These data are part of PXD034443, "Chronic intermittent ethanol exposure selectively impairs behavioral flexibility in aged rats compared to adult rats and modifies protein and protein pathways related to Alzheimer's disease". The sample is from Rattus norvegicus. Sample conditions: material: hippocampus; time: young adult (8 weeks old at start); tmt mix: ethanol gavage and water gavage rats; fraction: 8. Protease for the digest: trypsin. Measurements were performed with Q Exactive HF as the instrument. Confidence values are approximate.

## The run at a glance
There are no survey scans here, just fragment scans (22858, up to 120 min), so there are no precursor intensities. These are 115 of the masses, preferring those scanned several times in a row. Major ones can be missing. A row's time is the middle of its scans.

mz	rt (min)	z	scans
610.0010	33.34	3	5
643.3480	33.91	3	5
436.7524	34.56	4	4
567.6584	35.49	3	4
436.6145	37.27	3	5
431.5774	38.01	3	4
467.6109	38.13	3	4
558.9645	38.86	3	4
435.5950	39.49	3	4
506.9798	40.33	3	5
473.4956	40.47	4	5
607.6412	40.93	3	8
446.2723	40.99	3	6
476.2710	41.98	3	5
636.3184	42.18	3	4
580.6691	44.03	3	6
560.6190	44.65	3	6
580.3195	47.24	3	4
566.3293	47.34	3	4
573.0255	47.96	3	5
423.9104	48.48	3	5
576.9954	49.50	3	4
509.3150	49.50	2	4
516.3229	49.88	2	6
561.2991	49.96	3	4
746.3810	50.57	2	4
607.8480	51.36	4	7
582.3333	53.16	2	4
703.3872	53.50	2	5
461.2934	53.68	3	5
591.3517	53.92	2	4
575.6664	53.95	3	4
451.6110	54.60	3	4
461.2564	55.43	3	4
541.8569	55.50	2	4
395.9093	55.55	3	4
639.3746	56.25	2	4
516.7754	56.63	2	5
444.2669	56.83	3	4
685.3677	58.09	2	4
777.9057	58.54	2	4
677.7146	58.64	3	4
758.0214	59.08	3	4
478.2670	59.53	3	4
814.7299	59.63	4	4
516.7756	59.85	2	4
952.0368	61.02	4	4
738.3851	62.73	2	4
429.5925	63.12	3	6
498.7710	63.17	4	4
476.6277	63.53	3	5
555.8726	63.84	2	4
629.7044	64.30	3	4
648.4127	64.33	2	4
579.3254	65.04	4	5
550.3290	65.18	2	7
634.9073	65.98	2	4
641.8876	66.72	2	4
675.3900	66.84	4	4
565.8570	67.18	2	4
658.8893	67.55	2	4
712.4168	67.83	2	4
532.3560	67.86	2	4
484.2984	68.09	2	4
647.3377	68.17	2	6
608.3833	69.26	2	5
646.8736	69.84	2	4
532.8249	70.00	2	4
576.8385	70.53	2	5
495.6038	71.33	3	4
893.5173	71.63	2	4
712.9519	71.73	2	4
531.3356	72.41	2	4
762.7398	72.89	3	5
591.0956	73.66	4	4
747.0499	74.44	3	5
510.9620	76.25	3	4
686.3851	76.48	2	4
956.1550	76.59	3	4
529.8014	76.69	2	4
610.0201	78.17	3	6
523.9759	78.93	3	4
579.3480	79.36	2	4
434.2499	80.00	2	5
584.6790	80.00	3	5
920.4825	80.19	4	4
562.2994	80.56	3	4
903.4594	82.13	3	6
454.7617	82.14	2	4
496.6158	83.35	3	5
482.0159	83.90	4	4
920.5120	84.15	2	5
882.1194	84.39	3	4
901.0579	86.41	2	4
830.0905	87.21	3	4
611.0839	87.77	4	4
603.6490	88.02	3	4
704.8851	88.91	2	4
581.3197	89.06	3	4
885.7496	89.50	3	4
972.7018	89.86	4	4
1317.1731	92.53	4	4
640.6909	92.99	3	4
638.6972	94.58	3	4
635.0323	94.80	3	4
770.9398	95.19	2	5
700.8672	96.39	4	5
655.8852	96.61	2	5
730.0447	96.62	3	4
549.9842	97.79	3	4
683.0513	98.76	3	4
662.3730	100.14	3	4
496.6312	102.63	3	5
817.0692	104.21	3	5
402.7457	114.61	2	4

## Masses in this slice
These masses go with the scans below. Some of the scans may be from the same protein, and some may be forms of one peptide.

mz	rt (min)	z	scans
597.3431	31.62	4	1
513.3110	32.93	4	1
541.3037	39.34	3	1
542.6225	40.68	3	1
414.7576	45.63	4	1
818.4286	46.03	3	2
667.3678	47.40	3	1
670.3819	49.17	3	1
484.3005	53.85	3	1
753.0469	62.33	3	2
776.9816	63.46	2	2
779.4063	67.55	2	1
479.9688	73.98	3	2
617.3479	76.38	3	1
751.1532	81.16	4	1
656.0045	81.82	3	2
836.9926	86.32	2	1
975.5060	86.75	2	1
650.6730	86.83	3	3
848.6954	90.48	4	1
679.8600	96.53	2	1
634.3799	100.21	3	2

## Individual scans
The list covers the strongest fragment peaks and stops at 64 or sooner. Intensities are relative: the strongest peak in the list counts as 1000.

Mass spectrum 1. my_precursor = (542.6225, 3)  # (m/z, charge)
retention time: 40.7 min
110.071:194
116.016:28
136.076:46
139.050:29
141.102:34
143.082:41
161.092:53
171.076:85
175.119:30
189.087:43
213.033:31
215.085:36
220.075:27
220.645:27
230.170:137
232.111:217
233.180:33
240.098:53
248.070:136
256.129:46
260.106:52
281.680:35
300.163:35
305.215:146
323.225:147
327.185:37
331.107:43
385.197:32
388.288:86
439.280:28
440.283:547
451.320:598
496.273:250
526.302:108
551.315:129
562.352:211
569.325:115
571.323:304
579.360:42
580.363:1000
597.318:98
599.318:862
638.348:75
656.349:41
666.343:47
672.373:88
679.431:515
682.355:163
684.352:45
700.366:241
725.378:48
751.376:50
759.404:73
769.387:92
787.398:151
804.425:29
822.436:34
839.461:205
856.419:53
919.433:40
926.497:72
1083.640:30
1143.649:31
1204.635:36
Interpreted peaks: y2+ 580.363, b2+ 599.318, y1+ 451.320, y3+ 679.431, a2+ 571.323, b3+ 700.366, int C[Carbamidomethyl]V-CO 232.111, y2-H2O+ 562.352, y4+ 839.461, b3-H2O+ 682.355, b4+ 787.398, intact tag 305.215, int SC[Carbamidomethyl] 248.070, b4-H2O+ 769.387, a3+ 672.373, int TS-H2O 171.076, a4+ 759.404, y5+ 926.497, int TS-CO 161.092, int C[Carbamidomethyl]V 260.106, imm(Y) 136.076, int TS 189.087, y2-H2O++ 281.680, y4-NH3+ 822.436, int SC[Carbamidomethyl]-CO 220.075
Sequence: [TMTpro]-MYTSC[Carbamidomethyl]VEK[TMTpro]
P(correct): 99%

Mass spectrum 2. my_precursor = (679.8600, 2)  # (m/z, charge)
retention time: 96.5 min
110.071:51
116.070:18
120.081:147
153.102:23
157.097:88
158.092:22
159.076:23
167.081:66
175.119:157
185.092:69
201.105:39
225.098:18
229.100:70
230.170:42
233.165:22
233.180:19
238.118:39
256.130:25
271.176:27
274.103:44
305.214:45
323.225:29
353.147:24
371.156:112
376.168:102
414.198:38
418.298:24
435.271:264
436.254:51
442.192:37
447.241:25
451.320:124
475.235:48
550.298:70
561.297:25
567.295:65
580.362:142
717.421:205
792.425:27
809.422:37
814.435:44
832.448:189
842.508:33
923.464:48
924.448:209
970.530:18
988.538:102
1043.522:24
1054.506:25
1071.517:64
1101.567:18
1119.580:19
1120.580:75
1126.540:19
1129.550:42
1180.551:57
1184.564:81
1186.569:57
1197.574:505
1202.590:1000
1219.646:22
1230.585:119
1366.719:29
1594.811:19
Interpreted peaks: y3+ 435.271, b5+ 924.448, y1+ 175.119, imm(F) 120.081, y4+ 550.298, b2+ 567.295, b6+ 1071.517, b1+ 436.254, y7+ 923.464, intact tag 305.214, b4+ 809.422, y6+ 792.425, y2-NH3+ 271.176, a6+ 1043.522, y1-NH3+ 158.092
Sequence: [TMTpro]-MMLEDFIR
P(correct): 99%

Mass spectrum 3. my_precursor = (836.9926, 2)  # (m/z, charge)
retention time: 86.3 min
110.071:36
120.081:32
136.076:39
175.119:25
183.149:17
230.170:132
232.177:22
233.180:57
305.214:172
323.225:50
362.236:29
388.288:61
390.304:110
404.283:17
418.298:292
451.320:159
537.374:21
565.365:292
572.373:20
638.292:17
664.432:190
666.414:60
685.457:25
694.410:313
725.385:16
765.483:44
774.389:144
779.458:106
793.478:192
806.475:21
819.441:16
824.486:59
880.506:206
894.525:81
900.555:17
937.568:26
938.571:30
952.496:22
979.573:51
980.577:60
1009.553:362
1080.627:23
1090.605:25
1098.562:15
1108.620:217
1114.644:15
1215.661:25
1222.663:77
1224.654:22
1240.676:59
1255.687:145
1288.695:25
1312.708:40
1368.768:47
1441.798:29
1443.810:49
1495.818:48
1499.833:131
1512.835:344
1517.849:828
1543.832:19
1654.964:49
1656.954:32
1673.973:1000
Interpreted peaks: b6+ 1009.553, b3+ 694.410, b1+ 418.298, b2+ 565.365, b7+ 1108.620, y5+ 880.506, b4+ 793.478, y3+ 664.432, intact tag 305.214, y1+ 451.320, y8+ 1255.687, a1+ 390.304, y4+ 779.458, b5+ 894.525, b8+ 1222.663, y6+ M+1 980.577, a3+ 666.414, y6+ 979.573, a4+ 765.483, imm(F) 120.081, b7-H2O+ 1090.605, a7+ 1080.627, a2+ 537.374
Sequence: [TMTpro]-LFEVTDVNK[TMTpro]
P(correct): 99%

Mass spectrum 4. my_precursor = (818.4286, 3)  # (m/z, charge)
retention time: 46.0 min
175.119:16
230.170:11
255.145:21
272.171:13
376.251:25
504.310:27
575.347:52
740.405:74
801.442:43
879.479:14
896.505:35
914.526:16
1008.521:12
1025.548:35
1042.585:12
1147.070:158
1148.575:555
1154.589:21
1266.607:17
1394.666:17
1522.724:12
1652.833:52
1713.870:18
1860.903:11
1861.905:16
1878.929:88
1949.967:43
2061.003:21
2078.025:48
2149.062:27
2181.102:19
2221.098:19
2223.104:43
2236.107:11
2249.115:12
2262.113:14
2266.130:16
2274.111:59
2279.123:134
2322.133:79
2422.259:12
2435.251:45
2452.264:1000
Interpreted peaks: y17+ 1878.929, y8+ 740.405, b3+ 575.347, y15+ 1652.833, y19+ 2078.025, y18+ 1949.967, b5+ 801.442, y9+ 896.505, y10+ 1025.548, b2+ 504.310, b1+ 376.251, y11+ 1154.589, y19-NH3+ 2061.003, y2-NH3+ 255.145, b12+ 1713.870, y12-NH3+ 1266.607, y13-NH3+ 1394.666, y17-NH3+ 1861.905, b6+ 914.526, y1+ 175.119, b19-NH3+ 2262.113, y9-NH3+ 879.479, y2+ 272.171, y14-NH3+ 1522.724, y10-NH3+ 1008.521, b7+ 1042.585, y17-H2O+ 1860.903
Sequence: [TMTpro]-AQAPELQQEEERPGAVGSPR
P(correct): 99%

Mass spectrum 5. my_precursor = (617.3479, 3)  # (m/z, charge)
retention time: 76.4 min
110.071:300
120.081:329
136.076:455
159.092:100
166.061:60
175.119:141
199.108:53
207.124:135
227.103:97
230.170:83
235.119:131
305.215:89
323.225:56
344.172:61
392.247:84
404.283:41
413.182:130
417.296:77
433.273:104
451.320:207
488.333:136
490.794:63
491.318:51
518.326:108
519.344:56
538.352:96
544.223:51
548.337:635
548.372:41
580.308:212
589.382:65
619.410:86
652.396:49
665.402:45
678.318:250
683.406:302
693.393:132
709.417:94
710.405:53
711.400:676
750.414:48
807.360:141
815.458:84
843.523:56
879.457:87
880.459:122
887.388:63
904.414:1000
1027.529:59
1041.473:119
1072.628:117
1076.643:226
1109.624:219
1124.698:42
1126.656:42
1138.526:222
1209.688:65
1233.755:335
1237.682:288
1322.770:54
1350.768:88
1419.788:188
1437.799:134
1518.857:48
Interpreted peaks: imm(F) 120.081, b2+ 580.308, y1+ 451.320, b3+ 693.393, b5+ M+1 880.459, b1+ 433.273, y2+ 538.352, y4+ 709.417, intact tag 305.215, b5+ 879.457, b5-CH4SO+ 815.458, y3+ 652.396, b4+ 750.414, a3+ 665.402
Sequence: [TMTpro]-QM[Oxidation]IGEFLGNSK[TMTpro] at M+2
P(correct): 90%

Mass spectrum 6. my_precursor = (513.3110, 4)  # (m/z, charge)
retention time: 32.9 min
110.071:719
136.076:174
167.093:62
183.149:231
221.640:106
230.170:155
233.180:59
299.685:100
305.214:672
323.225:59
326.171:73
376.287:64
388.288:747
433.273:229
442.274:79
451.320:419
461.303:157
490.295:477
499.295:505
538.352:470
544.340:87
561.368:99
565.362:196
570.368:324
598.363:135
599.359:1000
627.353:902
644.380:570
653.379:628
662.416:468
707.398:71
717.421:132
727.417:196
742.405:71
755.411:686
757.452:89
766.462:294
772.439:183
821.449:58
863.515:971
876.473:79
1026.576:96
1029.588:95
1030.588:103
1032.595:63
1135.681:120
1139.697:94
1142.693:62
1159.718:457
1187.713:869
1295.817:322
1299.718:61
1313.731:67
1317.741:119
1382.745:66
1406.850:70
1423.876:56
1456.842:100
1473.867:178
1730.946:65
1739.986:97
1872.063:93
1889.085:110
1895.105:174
Interpreted peaks: a3+ 599.359, y5+ 863.515, b3+ 627.353, b5+ 1187.713, imm(H) 110.071, b4+ 755.411, intact tag 305.214, y3+ 653.379, b2+ 490.295, y2+ 538.352, a5+ 1159.718, y1+ 451.320, y6+ 1295.817, y4+ 766.462, b1+ 433.273, a4+ 727.417, int QK[TMTpro] 561.368, int PLD 326.171, y7-NH3+ 1406.850, y7+ 1423.876
Sequence: [TMTpro]-QGHQK[TMTpro]PLDSK[TMTpro]
P(correct): 99%

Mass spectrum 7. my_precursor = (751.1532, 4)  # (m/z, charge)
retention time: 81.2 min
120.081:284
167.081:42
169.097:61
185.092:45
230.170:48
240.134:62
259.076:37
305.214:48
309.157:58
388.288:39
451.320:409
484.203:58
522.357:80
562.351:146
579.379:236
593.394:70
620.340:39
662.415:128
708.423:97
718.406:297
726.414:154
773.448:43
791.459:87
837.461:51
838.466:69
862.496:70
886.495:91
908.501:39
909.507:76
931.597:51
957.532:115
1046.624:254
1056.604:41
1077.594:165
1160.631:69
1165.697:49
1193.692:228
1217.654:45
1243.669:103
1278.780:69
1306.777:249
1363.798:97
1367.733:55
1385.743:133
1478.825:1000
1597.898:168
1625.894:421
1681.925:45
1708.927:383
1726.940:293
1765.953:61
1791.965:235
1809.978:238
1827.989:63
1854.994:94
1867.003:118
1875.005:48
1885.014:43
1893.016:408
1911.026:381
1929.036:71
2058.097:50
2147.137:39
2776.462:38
Interpreted peaks: b8+ 1478.825, b9+ 1625.894, y1+ 451.320, b10-H2O+ 1708.927, b12-H2O+ 1911.026, b10+ 1726.940, imm(F) 120.081, b4+ 1046.624, b6+ 1306.777, b11-H2O+ 1809.978, y2+ 579.379, b5+ 1193.692, a9+ 1597.898, y3+ 726.414, y2-NH3+ 562.351, y3-CH4SO+ 662.415, b7+ 1363.798, y4-CH4SO+ 791.459, b12+ 1929.036, y5-CH4SO+ 862.496, a6+ 1278.780, b11+ 1827.989, b3+ 931.597, b13-H2O+ 2058.097, a5+ 1165.697, intact tag 305.214, b14+ 2147.137
Sequence: [TMTpro]-GK[TMTpro]HDFIGDFTTTFAEM[Oxidation]QK[TMTpro]
P(correct): 99%

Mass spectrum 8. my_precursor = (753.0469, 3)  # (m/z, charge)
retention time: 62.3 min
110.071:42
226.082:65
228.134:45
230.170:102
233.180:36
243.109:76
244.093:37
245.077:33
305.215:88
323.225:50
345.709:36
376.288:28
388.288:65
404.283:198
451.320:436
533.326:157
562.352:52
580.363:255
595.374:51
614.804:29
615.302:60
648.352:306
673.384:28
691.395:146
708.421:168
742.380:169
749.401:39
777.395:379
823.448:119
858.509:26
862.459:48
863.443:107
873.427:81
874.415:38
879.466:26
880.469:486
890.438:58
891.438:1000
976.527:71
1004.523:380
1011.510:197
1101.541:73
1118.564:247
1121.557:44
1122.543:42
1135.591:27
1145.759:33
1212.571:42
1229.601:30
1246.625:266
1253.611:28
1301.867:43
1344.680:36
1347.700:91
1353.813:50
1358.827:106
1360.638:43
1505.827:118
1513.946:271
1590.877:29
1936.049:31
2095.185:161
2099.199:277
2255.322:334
Interpreted peaks: b5+ 891.438, y5+ 880.469, y1+ 451.320, b6+ 1004.523, b4+ 777.395, b3+ 648.352, b8+ 1246.625, y2+ 580.363, b7+ 1118.564, b1+ 404.283, y6+ 1011.510, y3+ 708.421, b2+ 533.326, y3-NH3+ 691.395, y4+ 823.448, y5-NH3+ 863.443, intact tag 305.215, b5-H2O+ 873.427, int NQ 243.109, b7-NH3+ 1101.541, a6+ 976.527, int EN-H2O 226.082, y2-H2O+ 562.352, y5-H2O+ 862.459, int NL 228.134, y7-H2O+ 1121.557, b9-NH3+ 1360.638, y7-NH3+ 1122.543, a4+ 749.401, b5-NH3+ 874.415, int EN 244.093, y3-H2O++ 345.709, int EN[Deamidated] 245.077, b8-NH3+ 1229.601, y8+ 1253.611, a1+ 376.288
Sequence: [TMTpro]-VEN[Deamidated]ENLNQMGDQEK[TMTpro]
P(correct): 99%

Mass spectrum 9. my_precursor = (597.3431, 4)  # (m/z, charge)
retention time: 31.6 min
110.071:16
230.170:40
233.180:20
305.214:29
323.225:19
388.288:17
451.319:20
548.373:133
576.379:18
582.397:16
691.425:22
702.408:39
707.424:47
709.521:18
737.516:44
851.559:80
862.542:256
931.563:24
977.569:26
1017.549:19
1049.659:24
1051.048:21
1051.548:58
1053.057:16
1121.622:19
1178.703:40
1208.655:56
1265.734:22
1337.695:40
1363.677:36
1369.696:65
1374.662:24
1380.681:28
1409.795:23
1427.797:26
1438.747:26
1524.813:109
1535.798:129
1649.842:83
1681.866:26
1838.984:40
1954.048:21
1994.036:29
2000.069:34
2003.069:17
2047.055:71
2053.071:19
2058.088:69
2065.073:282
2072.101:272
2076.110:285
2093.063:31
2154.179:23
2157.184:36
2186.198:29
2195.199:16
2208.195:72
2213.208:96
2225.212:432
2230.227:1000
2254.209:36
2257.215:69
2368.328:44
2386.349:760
Interpreted peaks: p+ 2386.349, y5+ 862.542, y2+ 548.373, y12+ 1535.798, b9+ 1524.813, y13+ 1649.842, b2+ 851.559, y9+ 1208.655, b1+ 737.516, y10+ 1337.695, b12+ 1838.984, b5+ 1178.703, intact tag 305.214, y6+ 977.569, y11+ 1438.747, b4+ 1049.659, b8+ 1409.795, b6+ 1265.734, y1+ 451.319, y8+ 1121.622, a1+ 709.521
Sequence: [TMTpro]-K[TMTpro]NPTESSGN[Deamidated]TGRPK[TMTpro]
P(correct): 99%

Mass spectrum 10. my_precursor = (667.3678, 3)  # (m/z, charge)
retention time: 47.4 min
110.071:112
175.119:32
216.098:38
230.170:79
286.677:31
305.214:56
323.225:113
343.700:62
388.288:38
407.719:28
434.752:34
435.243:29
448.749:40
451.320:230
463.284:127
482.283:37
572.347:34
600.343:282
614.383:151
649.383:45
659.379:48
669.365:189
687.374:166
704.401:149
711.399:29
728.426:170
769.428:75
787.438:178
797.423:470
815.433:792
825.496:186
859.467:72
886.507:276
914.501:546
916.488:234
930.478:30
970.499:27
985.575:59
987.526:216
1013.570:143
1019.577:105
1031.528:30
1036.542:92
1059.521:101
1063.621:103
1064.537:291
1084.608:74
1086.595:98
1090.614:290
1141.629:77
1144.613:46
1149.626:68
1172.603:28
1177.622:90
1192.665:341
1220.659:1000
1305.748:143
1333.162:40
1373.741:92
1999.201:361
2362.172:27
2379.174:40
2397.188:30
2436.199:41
Interpreted peaks: b5+ 815.433, b6+ 914.501, b5-H2O+ 797.423, b3+ 600.343, a6+ 886.507, y5+ 916.488, y1+ 451.320, y6+ 987.526, b4-H2O+ 669.365, a5+ 787.438, y3+ 728.426, b4+ 687.374, y2+ 614.383, b7+ 1013.570, b2+ 463.284, imm(H) 110.071, y7+ 1086.595, b9+ 1141.629, b8+ 1084.608, y4+ 859.467, a7+ 985.575, intact tag 305.214, a4+ 659.379, b6-H2O++ 448.749, int SQ 216.098, a3+ 572.347, y3-NH3+ 711.399, y6-NH3+ 970.499
Sequence: [TMTpro]-SAHSQVVAGMNYK[TMTpro]
P(correct): 99%

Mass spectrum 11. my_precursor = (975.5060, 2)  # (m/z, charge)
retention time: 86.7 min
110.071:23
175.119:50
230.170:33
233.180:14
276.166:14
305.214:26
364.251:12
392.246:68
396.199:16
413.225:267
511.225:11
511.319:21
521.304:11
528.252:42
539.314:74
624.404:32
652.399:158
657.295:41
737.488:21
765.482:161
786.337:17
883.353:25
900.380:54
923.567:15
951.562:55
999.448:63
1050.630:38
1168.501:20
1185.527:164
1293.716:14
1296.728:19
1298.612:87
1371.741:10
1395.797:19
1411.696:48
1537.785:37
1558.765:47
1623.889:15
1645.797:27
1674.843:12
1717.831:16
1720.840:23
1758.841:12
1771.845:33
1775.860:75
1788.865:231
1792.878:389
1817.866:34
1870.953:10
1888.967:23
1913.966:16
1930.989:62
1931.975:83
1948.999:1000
Interpreted peaks: y3+ 413.225, y9+ 1185.527, b4+ 765.482, b3+ 652.399, y10+ 1298.612, b2+ 539.314, b1+ 392.246, y8+ 999.448, b5+ 951.562, y7+ 900.380, y1+ 175.119, y11+ 1411.696, y12+ 1558.765, y4+ 528.252, y5+ 657.295, b6+ 1050.630, b10+ 1537.785, a3+ 624.404, intact tag 305.214, y7-NH3+ 883.353, imm(H) 110.071, a2+ 511.319, a4+ 737.488, y9-NH3+ 1168.501, y6+ 786.337, y3-NH3+ 396.199, a5+ 923.567, y2+ 276.166, b8+ 1293.716, b11+ 1674.843, a1+ 364.251, b2-H2O+ 521.304, y4-NH3+ 511.225
Sequence: [TMTpro]-SFLIWVNEEDHTR
P(correct): 99%

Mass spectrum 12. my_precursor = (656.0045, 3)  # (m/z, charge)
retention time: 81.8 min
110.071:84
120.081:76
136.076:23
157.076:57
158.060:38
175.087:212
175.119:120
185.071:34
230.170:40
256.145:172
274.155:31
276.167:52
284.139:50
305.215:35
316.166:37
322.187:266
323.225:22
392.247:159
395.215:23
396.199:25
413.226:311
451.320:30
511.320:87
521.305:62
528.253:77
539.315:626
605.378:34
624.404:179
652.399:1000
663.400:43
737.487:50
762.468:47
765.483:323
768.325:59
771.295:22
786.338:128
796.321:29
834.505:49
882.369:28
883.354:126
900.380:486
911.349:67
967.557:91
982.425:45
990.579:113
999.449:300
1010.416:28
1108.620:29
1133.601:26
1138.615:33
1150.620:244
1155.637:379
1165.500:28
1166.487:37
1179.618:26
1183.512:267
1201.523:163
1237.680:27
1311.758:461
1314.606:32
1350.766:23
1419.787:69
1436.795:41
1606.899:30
Relative to scan 11, the neutral mass is about 15.99 Da heavier. Shared peaks include scan 11's b4+, y1+, y2+, y3+, y4+, y6+, y7+ and y8+. Moved by the same mass: scan 11's b5+ to 967.557, y9+ to 1201.523, y10+ to 1314.606.
Interpreted peaks: b3+ 652.399, b2+ 539.315, y7+ 900.380, b4+ 765.483, y3+ 413.226, y8+ 999.449, y9-H2O+ 1183.512, a3+ 624.404, y9+ 1201.523, b1+ 392.247, y6+ 786.338, y7-NH3+ 883.354, y1+ 175.119, b5+ 967.557, a2+ 511.320, imm(H) 110.071, y4+ 528.253, imm(F) 120.081, b2-H2O+ 521.305, y6-H2O+ 768.325, y2+ 276.167, a4+ 737.487, y8-NH3+ 982.425, int IW[Oxidation] 316.166, intact tag 305.215, y10+ 1314.606, y7-H2O+ 882.369, y3-NH3+ 396.199, y3-H2O+ 395.215
Sequence: [TMTpro]-SFLIW[Oxidation]VNEEDHTR
P(correct): 90%

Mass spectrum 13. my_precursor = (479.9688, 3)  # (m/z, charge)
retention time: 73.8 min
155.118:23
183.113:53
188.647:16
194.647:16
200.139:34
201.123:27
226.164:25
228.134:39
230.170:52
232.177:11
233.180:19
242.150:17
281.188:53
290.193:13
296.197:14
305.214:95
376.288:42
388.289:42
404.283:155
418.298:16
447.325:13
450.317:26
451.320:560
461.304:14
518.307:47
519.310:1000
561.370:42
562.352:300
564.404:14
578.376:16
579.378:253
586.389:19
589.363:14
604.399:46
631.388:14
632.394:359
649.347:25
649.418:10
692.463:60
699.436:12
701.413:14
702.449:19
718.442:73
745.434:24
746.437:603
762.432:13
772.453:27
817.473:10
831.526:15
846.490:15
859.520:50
Interpreted peaks: b2+ 519.310, b4+ 746.437, y1+ 451.320, b3+ 632.394, y2-NH3+ 562.352, y2+ 579.378, b1+ 404.283, intact tag 305.214, a4+ 718.442, y3+ 692.463, b5+ 859.520, a3+ 604.399, y2-H2O+ 561.370, a1+ 376.288, int IN 228.134, int IN-CO 200.139, y1++ 226.164, int LQ 242.150, a5+ 831.526, y2++ 290.193
Sequence: [TMTpro]-VDINLQK[TMTpro]
P(correct): 99%

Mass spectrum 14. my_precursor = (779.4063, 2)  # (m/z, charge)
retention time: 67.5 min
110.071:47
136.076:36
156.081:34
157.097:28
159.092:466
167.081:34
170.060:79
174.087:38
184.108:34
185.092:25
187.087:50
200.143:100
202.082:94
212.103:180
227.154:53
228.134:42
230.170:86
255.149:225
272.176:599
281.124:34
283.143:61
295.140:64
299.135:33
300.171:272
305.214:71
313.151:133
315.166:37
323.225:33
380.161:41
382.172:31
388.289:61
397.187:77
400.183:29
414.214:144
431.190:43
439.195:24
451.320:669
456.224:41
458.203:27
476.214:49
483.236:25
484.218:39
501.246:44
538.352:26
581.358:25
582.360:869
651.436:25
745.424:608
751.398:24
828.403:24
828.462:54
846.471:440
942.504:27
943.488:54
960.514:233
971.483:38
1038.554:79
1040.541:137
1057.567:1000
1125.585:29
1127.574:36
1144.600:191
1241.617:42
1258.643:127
Interpreted peaks: y6+ 1057.567, y2+ 582.360, y1+ 451.320, y3+ 745.424, a2+ 272.176, imm(W) 159.092, y4+ 846.471, b2+ 300.171, y5+ 960.514, y7+ 1144.600, int PN 212.103, b3+ 414.214, y6-NH3+ 1040.541, int PNT 313.151, y8+ 1258.643, int NS 202.082, b3-NH3+ 397.187, intact tag 305.214, int PNT-H2O 295.140, y4-H2O+ 828.462, y5-NH3+ 943.488, int PNTY 476.214, b4+ 501.246, y8-NH3+ 1241.617, int LN 228.134, b4-NH3+ 484.218, int NS-CO 174.087, int LNS 315.166, imm(Y) 136.076, y7-NH3+ 1127.574, int NSP-H2O 281.124, int SP-H2O 167.081, int PN-CO 184.108, int NSP 299.135, int SPNT 400.183, int SP-CO 157.097, y5-H2O+ 942.504, b4-H2O+ 483.236, int SP 185.092
Sequence: WLNSPNTYMK[TMTpro]
P(correct): 99%

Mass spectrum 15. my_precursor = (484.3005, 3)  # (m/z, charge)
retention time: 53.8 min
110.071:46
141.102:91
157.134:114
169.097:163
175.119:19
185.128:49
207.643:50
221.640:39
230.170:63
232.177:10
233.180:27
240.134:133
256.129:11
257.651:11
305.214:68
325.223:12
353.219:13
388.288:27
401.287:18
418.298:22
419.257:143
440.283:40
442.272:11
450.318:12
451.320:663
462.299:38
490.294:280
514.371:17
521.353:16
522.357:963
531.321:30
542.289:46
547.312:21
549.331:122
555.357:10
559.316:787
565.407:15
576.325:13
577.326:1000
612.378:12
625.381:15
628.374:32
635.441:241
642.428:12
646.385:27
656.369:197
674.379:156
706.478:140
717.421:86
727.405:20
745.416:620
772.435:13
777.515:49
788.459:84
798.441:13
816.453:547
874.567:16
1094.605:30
Interpreted peaks: b3+ 577.326, y2+ 522.357, b3-H2O+ 559.316, y1+ 451.320, b5+ 745.416, b6+ 816.453, b2+ 490.294, y3+ 635.441, b4-H2O+ 656.369, int PA 169.097, b4+ 674.379, b1+ 419.257, y4+ 706.478, int PAA 240.134, a3+ 549.331, int AL-CO 157.134, int PA-CO 141.102, a5+ 717.421, a6+ 788.459, intact tag 305.214, y5+ 777.515, int AL 185.128, a2+ 462.299, a4+ 646.385, b5-H2O+ 727.405, y6+ 874.567, int PAAL 353.219, b6-H2O+ 798.441, int ASP 256.129
Sequence: [TMTpro]-NASPAALAK[TMTpro]
P(correct): 99%

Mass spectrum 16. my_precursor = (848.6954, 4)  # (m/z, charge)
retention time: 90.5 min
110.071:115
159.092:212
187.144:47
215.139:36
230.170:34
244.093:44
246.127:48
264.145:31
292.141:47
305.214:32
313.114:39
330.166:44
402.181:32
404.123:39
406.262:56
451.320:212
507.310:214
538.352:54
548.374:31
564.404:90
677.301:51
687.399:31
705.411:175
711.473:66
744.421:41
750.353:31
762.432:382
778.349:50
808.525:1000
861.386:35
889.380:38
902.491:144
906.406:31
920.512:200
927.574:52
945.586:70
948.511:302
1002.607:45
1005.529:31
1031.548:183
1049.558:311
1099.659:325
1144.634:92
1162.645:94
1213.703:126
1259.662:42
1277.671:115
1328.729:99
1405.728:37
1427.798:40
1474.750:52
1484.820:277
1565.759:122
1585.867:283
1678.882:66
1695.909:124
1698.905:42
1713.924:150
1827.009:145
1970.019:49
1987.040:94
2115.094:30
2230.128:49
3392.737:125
Interpreted peaks: y4+ 808.525, b5+ 762.432, y7+ 1099.659, b7+ 1049.558, b6+ 948.511, y12+ 1585.867, y11+ 1484.820, b2+ 507.310, y1+ 451.320, imm(W) 159.092, a6+ 920.512, b7-H2O+ 1031.548, b4+ 705.411, y13+ 1713.924, y14+ 1827.009, y8+ 1213.703, y13-H2O+ 1695.909, b11+ 1565.759, b9+ 1277.671, imm(H) 110.071, y9+ 1328.729, b8+ 1162.645, y15+ 1987.040, b8-H2O+ 1144.634, y2+ 564.404, y5+ 945.586, y3+ 711.473, b1+ 406.262, y15-NH3+ 1970.019, y17+ 2230.128, int TL-CO 187.144, int PGH 292.141, y6+ 1002.607, int DQ 244.093, int TLD 330.166, b9-H2O+ 1259.662, b5-H2O+ 744.421, y10+ 1427.798, int DQC[Carbamidomethyl] 404.123, b10+ 1405.728, int TL 215.139, int QC[Carbamidomethyl]I 402.181, intact tag 305.214, b4-H2O+ 687.399, y16+ 2115.094
Sequence: [TMTpro]-TTPTGWTLDQC[Carbamidomethyl]IQTGVDNPGHPFIK[TMTpro]
P(correct): 99%

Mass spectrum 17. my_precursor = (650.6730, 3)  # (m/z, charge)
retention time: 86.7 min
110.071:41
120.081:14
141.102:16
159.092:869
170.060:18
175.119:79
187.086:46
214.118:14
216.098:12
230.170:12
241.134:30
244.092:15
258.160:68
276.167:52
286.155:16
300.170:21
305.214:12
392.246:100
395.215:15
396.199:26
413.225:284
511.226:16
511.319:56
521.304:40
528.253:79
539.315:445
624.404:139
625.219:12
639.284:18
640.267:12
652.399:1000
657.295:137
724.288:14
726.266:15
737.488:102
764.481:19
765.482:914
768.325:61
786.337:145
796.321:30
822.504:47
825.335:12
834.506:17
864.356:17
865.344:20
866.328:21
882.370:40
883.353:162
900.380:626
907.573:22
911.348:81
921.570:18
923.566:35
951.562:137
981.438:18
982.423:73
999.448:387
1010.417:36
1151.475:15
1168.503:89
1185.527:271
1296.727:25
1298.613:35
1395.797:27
Same neutral mass as scan 11, in a different charge state and at about the same time. Recurring here: that scan's y3+, y4+, y5+, y6+, y7+, y8+, y9+ and y10+.
Interpreted peaks: b3+ 652.399, b4+ 765.482, imm(W) 159.092, y7+ 900.380, b2+ 539.315, y8+ 999.448, y3+ 413.225, y9+ 1185.527, y7-NH3+ 883.353, y6+ 786.337, a3+ 624.404, b5+ 951.562, y5+ 657.295, a4+ 737.488, b1+ 392.246, y9-NH3+ 1168.503, y1+ 175.119, y4+ 528.253, y8-NH3+ 982.423, int WV-CO 258.160, y6-H2O+ 768.325, a2+ 511.319, y2+ 276.167, imm(H) 110.071, y7-H2O+ 882.370, b2-H2O+ 521.304, y10+ 1298.613, a5+ 923.566, y3-NH3+ 396.199, int IW 300.170, y5-H2O+ 639.284, y8-H2O+ 981.438, int WV 286.155, y4-NH3+ 511.226, y3-H2O+ 395.215, int NE 244.092, imm(F) 120.081, int VN 214.118, intact tag 305.214, int NE-CO 216.098, y5-NH3+ 640.267
Sequence: [TMTpro]-SFLIWVNEEDHTR
P(correct): 99%

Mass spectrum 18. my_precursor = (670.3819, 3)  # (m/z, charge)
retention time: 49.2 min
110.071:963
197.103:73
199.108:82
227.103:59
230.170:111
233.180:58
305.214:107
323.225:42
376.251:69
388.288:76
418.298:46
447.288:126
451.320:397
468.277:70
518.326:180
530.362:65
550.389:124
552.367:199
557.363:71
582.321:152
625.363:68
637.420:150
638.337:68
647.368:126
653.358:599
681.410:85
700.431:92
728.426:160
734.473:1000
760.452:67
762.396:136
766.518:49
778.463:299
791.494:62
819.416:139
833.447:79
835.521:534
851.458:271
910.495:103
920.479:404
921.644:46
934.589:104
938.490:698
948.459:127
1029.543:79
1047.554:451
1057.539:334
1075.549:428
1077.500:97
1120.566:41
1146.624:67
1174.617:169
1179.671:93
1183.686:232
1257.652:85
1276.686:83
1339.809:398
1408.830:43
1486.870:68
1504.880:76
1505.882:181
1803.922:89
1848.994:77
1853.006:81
Interpreted peaks: y4+ 734.473, imm(H) 110.071, b6+ 938.490, b3+ 653.358, y5+ 835.521, a7+ 1047.554, b7+ 1075.549, b6-H2O+ 920.479, y1+ 451.320, b7-H2O+ 1057.539, b5+ 851.458, b8+ 1174.617, b2+ 582.321, y3+ 637.420, y2+ 550.389, intact tag 305.214, y6+ 934.589, a6+ 910.495, b9-H2O+ 1257.652, int PT 199.108, b5-H2O+ 833.447, b1+ 468.277, a3+ 625.363, b9++ 638.337, a8+ 1146.624
Sequence: [TMTpro]-YNAPTSHVTPSVK[TMTpro]
P(correct): 99%

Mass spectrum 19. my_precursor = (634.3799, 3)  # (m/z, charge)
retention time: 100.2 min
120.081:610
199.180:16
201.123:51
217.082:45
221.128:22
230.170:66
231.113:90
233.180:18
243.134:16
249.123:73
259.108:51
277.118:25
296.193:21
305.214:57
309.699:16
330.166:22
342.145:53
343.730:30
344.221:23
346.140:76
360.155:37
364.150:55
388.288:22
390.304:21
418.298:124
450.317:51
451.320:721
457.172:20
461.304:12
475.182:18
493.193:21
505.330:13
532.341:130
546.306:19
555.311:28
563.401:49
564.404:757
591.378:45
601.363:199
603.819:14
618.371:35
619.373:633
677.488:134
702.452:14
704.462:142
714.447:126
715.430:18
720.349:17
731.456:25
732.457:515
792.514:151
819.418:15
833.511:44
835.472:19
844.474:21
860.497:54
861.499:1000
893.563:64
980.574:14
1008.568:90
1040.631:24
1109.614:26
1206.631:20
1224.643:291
Interpreted peaks: b5+ 861.499, y2+ 564.404, y1+ 451.320, b3+ 619.373, imm(F) 120.081, b4+ 732.457, b8+ 1224.643, b3-H2O+ 601.363, y4+ 792.514, a4+ 704.462, y3+ 677.488, b2+ 532.341, b4-H2O+ 714.447, b1+ 418.298, int FT-H2O 231.113, b6+ 1008.568, int FTD-H2O 346.140, int FT 249.123, y5+ 893.563, intact tag 305.214, int FTD 364.150, int EF-H2O 259.108, int SI 201.123, int TD 217.082, a3+ 591.378, b7+ 1109.614, int EF 277.118, y6+ 1040.631, int SIE 330.166, int FT-CO 221.128, a1+ 390.304, b5-NH3+ 844.474, int EFTD 493.193, b8-H2O+ 1206.631, b4-NH3+ 715.430, int IE 243.134, a6+ 980.574
Sequence: [TMTpro]-LNSIEFTDIIK[TMTpro]
P(correct): 99%

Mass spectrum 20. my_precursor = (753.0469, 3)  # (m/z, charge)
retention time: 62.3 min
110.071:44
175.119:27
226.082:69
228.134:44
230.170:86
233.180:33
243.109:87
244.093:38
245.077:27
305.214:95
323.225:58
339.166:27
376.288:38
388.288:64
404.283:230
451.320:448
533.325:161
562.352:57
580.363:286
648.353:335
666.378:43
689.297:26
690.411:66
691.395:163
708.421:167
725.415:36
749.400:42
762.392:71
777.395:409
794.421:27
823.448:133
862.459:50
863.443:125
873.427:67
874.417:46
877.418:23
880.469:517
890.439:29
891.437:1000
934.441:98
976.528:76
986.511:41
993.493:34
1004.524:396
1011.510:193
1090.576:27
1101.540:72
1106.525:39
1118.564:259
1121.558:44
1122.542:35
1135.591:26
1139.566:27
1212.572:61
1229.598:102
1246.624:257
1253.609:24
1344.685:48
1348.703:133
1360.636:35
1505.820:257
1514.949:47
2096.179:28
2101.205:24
The same precursor as scan 8 and at about the same time. Shared peaks include scan 8's b8+, y1+, y2+, y3+, y4+, y5+, y6+ and y8+.
Interpreted peaks: b5+ 891.437, y5+ 880.469, y1+ 451.320, b4+ 777.395, b6+ 1004.524, b3+ 648.353, y2+ 580.363, b7+ 1118.564, b8+ 1246.624, b1+ 404.283, y6+ 1011.510, y3+ 708.421, y3-NH3+ 691.395, b2+ 533.325, y4+ 823.448, y5-NH3+ 863.443, b8-NH3+ 1229.598, intact tag 305.214, int NQ 243.109, a6+ 976.528, b7-NH3+ 1101.540, int EN-H2O 226.082, b5-H2O+ 873.427, y3-H2O+ 690.411, y2-H2O+ 562.352, y5-H2O+ 862.459, b5-NH3+ 874.417, int NL 228.134, y7-H2O+ 1121.558, a4+ 749.400, b6-H2O+ 986.511, a1+ 376.288, int EN 244.093, b9-NH3+ 1360.636, y7-NH3+ 1122.542, y6-H2O+ 993.493, a7+ 1090.576, int EN[Deamidated] 245.077, y7+ 1139.566, y8+ 1253.609
Sequence: [TMTpro]-VEN[Deamidated]ENLNQMGDQEK[TMTpro]
P(correct): 99%

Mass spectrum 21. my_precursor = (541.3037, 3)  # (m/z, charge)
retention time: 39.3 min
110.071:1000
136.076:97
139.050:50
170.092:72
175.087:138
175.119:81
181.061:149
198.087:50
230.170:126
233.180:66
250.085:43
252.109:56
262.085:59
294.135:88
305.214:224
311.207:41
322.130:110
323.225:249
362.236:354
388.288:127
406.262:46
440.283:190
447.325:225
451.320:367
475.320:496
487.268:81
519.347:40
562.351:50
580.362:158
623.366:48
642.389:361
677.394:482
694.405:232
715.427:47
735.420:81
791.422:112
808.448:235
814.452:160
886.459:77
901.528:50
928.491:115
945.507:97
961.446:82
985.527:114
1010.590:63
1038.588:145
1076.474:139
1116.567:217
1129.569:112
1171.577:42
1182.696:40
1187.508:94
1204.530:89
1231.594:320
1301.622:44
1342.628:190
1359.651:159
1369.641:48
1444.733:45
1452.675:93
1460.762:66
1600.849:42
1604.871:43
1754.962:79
Interpreted peaks: imm(H) 110.071, b2+ 475.320, b3+ 677.394, y1+ 451.320, b1+ 362.236, y4+ 808.448, y3+ 694.405, a2+ 447.325, intact tag 305.214, b4+ 814.452, y2+ 580.362, b5+ 928.491, y6-H2O+ 1129.569, y4-NH3+ 791.422, y5+ 945.507, int HN 252.109, y2-H2O+ 562.351, b7+ 1171.577
Sequence: [TMTpro]-GIW[Oxidation]HNNEK[TMTpro]
P(correct): 90%

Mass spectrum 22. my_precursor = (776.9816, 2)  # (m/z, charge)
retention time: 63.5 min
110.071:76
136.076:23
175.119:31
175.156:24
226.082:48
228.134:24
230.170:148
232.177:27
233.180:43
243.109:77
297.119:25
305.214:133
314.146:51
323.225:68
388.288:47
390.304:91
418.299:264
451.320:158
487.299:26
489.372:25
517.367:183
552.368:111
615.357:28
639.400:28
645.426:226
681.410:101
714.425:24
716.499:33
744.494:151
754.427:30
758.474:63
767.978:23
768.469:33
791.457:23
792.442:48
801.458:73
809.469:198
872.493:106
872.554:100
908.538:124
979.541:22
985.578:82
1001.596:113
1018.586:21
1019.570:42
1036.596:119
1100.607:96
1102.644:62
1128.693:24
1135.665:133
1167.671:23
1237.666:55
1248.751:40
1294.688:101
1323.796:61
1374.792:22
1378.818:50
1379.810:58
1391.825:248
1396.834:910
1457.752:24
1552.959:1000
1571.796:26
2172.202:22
Interpreted peaks: p+ 1552.959, b1+ 418.299, b3+ 645.426, y4+ 809.469, b2+ 517.367, y1+ 451.320, b4+ 744.494, intact tag 305.214, y7+ 1135.665, y5+ 908.538, y6+ 1036.596, b6+ 1001.596, y2+ 552.368, y3+ 681.410, b5+ 872.554, a1+ 390.304, b7+ 1102.644, y4-NH3+ 792.442, y6-NH3+ 1019.570, a4+ 716.499, p-NH3++ 768.469, a2+ 489.372, p-H2O++ 767.978, y4-H2O+ 791.457, y6-H2O+ 1018.586
Sequence: [TMTpro]-LVQVQETK[TMTpro]
P(correct): 99%

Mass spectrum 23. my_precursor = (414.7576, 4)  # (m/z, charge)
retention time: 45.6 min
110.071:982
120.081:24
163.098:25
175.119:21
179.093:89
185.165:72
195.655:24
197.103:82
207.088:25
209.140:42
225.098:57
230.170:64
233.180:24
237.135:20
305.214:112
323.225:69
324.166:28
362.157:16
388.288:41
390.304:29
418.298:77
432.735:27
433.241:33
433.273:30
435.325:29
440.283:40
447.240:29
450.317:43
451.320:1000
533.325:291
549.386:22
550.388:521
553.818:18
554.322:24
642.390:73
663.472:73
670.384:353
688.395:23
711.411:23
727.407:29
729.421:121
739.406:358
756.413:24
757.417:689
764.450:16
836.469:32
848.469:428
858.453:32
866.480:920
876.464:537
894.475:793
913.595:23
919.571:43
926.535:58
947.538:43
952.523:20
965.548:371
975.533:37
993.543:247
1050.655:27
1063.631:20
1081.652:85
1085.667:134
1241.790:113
Interpreted peaks: y1+ 451.320, imm(H) 110.071, a5+ 866.480, b5+ 894.475, b4+ 757.417, b5-H2O+ 876.464, y2+ 550.388, a6+ 965.548, b4-H2O+ 739.406, b3+ 670.384, b2+ 533.325, b6+ 993.543, a4+ 729.421, intact tag 305.214, int HS-CO 197.103, b1+ 418.298, y3+ 663.472, a3+ 642.390, int HS 225.098, int HV-CO 209.140, b6-H2O+ 975.533, a1+ 390.304, int SHV 324.166, int HS-H2O 207.088, b7++ M+1 554.322, int HV 237.135, b7++ 553.818, int HSH 362.157
Sequence: [TMTpro]-IDHSHVLVK[TMTpro]
P(correct): 99%

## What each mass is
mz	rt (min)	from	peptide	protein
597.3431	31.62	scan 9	[TMTpro]-K[TMTpro]NPTESSGN[Deamidated]TGRPK[TMTpro]	Gpr158
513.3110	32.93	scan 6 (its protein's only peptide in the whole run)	[TMTpro]-QGHQK[TMTpro]PLDSK[TMTpro]	Klhl2 (rests on one peptide)
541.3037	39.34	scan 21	[TMTpro]-GIW[Oxidation]HNNEK[TMTpro]	Ckmt1
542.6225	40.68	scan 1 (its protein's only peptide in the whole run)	[TMTpro]-MYTSC[Carbamidomethyl]VEK[TMTpro]	Uqcc1 (rests on one peptide)
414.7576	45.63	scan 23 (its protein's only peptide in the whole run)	[TMTpro]-IDHSHVLVK[TMTpro]	Urgcp (rests on one peptide)
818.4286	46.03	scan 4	[TMTpro]-AQAPELQQEEERPGAVGSPR	Iqsec3
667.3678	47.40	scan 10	[TMTpro]-SAHSQVVAGMNYK[TMTpro]	T-kininogen 2 (P08932) (or a close relative)
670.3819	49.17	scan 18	[TMTpro]-YNAPTSHVTPSVK[TMTpro]	Spag9
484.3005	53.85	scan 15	[TMTpro]-NASPAALAK[TMTpro]	Cpne7
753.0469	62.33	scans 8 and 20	[TMTpro]-VEN[Deamidated]ENLNQMGDQEK[TMTpro]	Gpr158
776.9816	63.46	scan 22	[TMTpro]-LVQVQETK[TMTpro]	T-kininogen 2 (P08932)
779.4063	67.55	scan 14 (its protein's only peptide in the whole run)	WLNSPNTYMK[TMTpro]	Add3 (rests on one peptide)
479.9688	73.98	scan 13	[TMTpro]-VDINLQK[TMTpro]	Gpr158
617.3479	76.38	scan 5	[TMTpro]-QM[Oxidation]IGEFLGNSK[TMTpro] at M+2	Iqsec3
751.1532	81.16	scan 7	[TMTpro]-GK[TMTpro]HDFIGDFTTTFAEM[Oxidation]QK[TMTpro]	Cpne7
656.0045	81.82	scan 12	[TMTpro]-SFLIW[Oxidation]VNEEDHTR	Ckmt1
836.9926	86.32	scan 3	[TMTpro]-LFEVTDVNK[TMTpro]	Iqsec3
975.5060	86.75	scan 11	[TMTpro]-SFLIWVNEEDHTR	Ckmt1
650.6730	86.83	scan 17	[TMTpro]-SFLIWVNEEDHTR	Ckmt1
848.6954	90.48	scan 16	[TMTpro]-TTPTGWTLDQC[Carbamidomethyl]IQTGVDNPGHPFIK[TMTpro]	Ckmt1
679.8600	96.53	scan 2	[TMTpro]-MMLEDFIR	Iqsec3
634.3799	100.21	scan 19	[TMTpro]-LNSIEFTDIIK[TMTpro]	Tfrc

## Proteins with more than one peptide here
- Scans 2, 3, 4 and 5: 4 peptides of IQ motif and SEC7 domain-containing protein 3 (Iqsec3, Q76M68). These scans cover residues 238-257, 701-711, 806-813 and 878-886 of its 1194 residues.
- Scans 7 and 15: 2 peptides of Copine-7 (Cpne7, H1UBN0). These scans cover residues 235-252 and 511-519 of its 556 residues.
- Scans 8, 9, 13 and 20: 3 peptides of Metabotropic glycine receptor (Gpr158, D4A6L0). These scans cover residues 306-312, 790-803 and 1125-1138 of its 1202 residues.
- Scans 10 and 22: 2 peptides of T-kininogen 2 (P08932). These scans cover residues 183-195 and 387-394 of its 430 residues. 1 of the peptides could also come from a close relative.
- Scans 11, 12, 16, 17 and 21: 3 peptides of Creatine kinase U-type, mitochondrial (Ckmt1, P25809). These scans cover residues 80-104 and 250-270 of its 418 residues.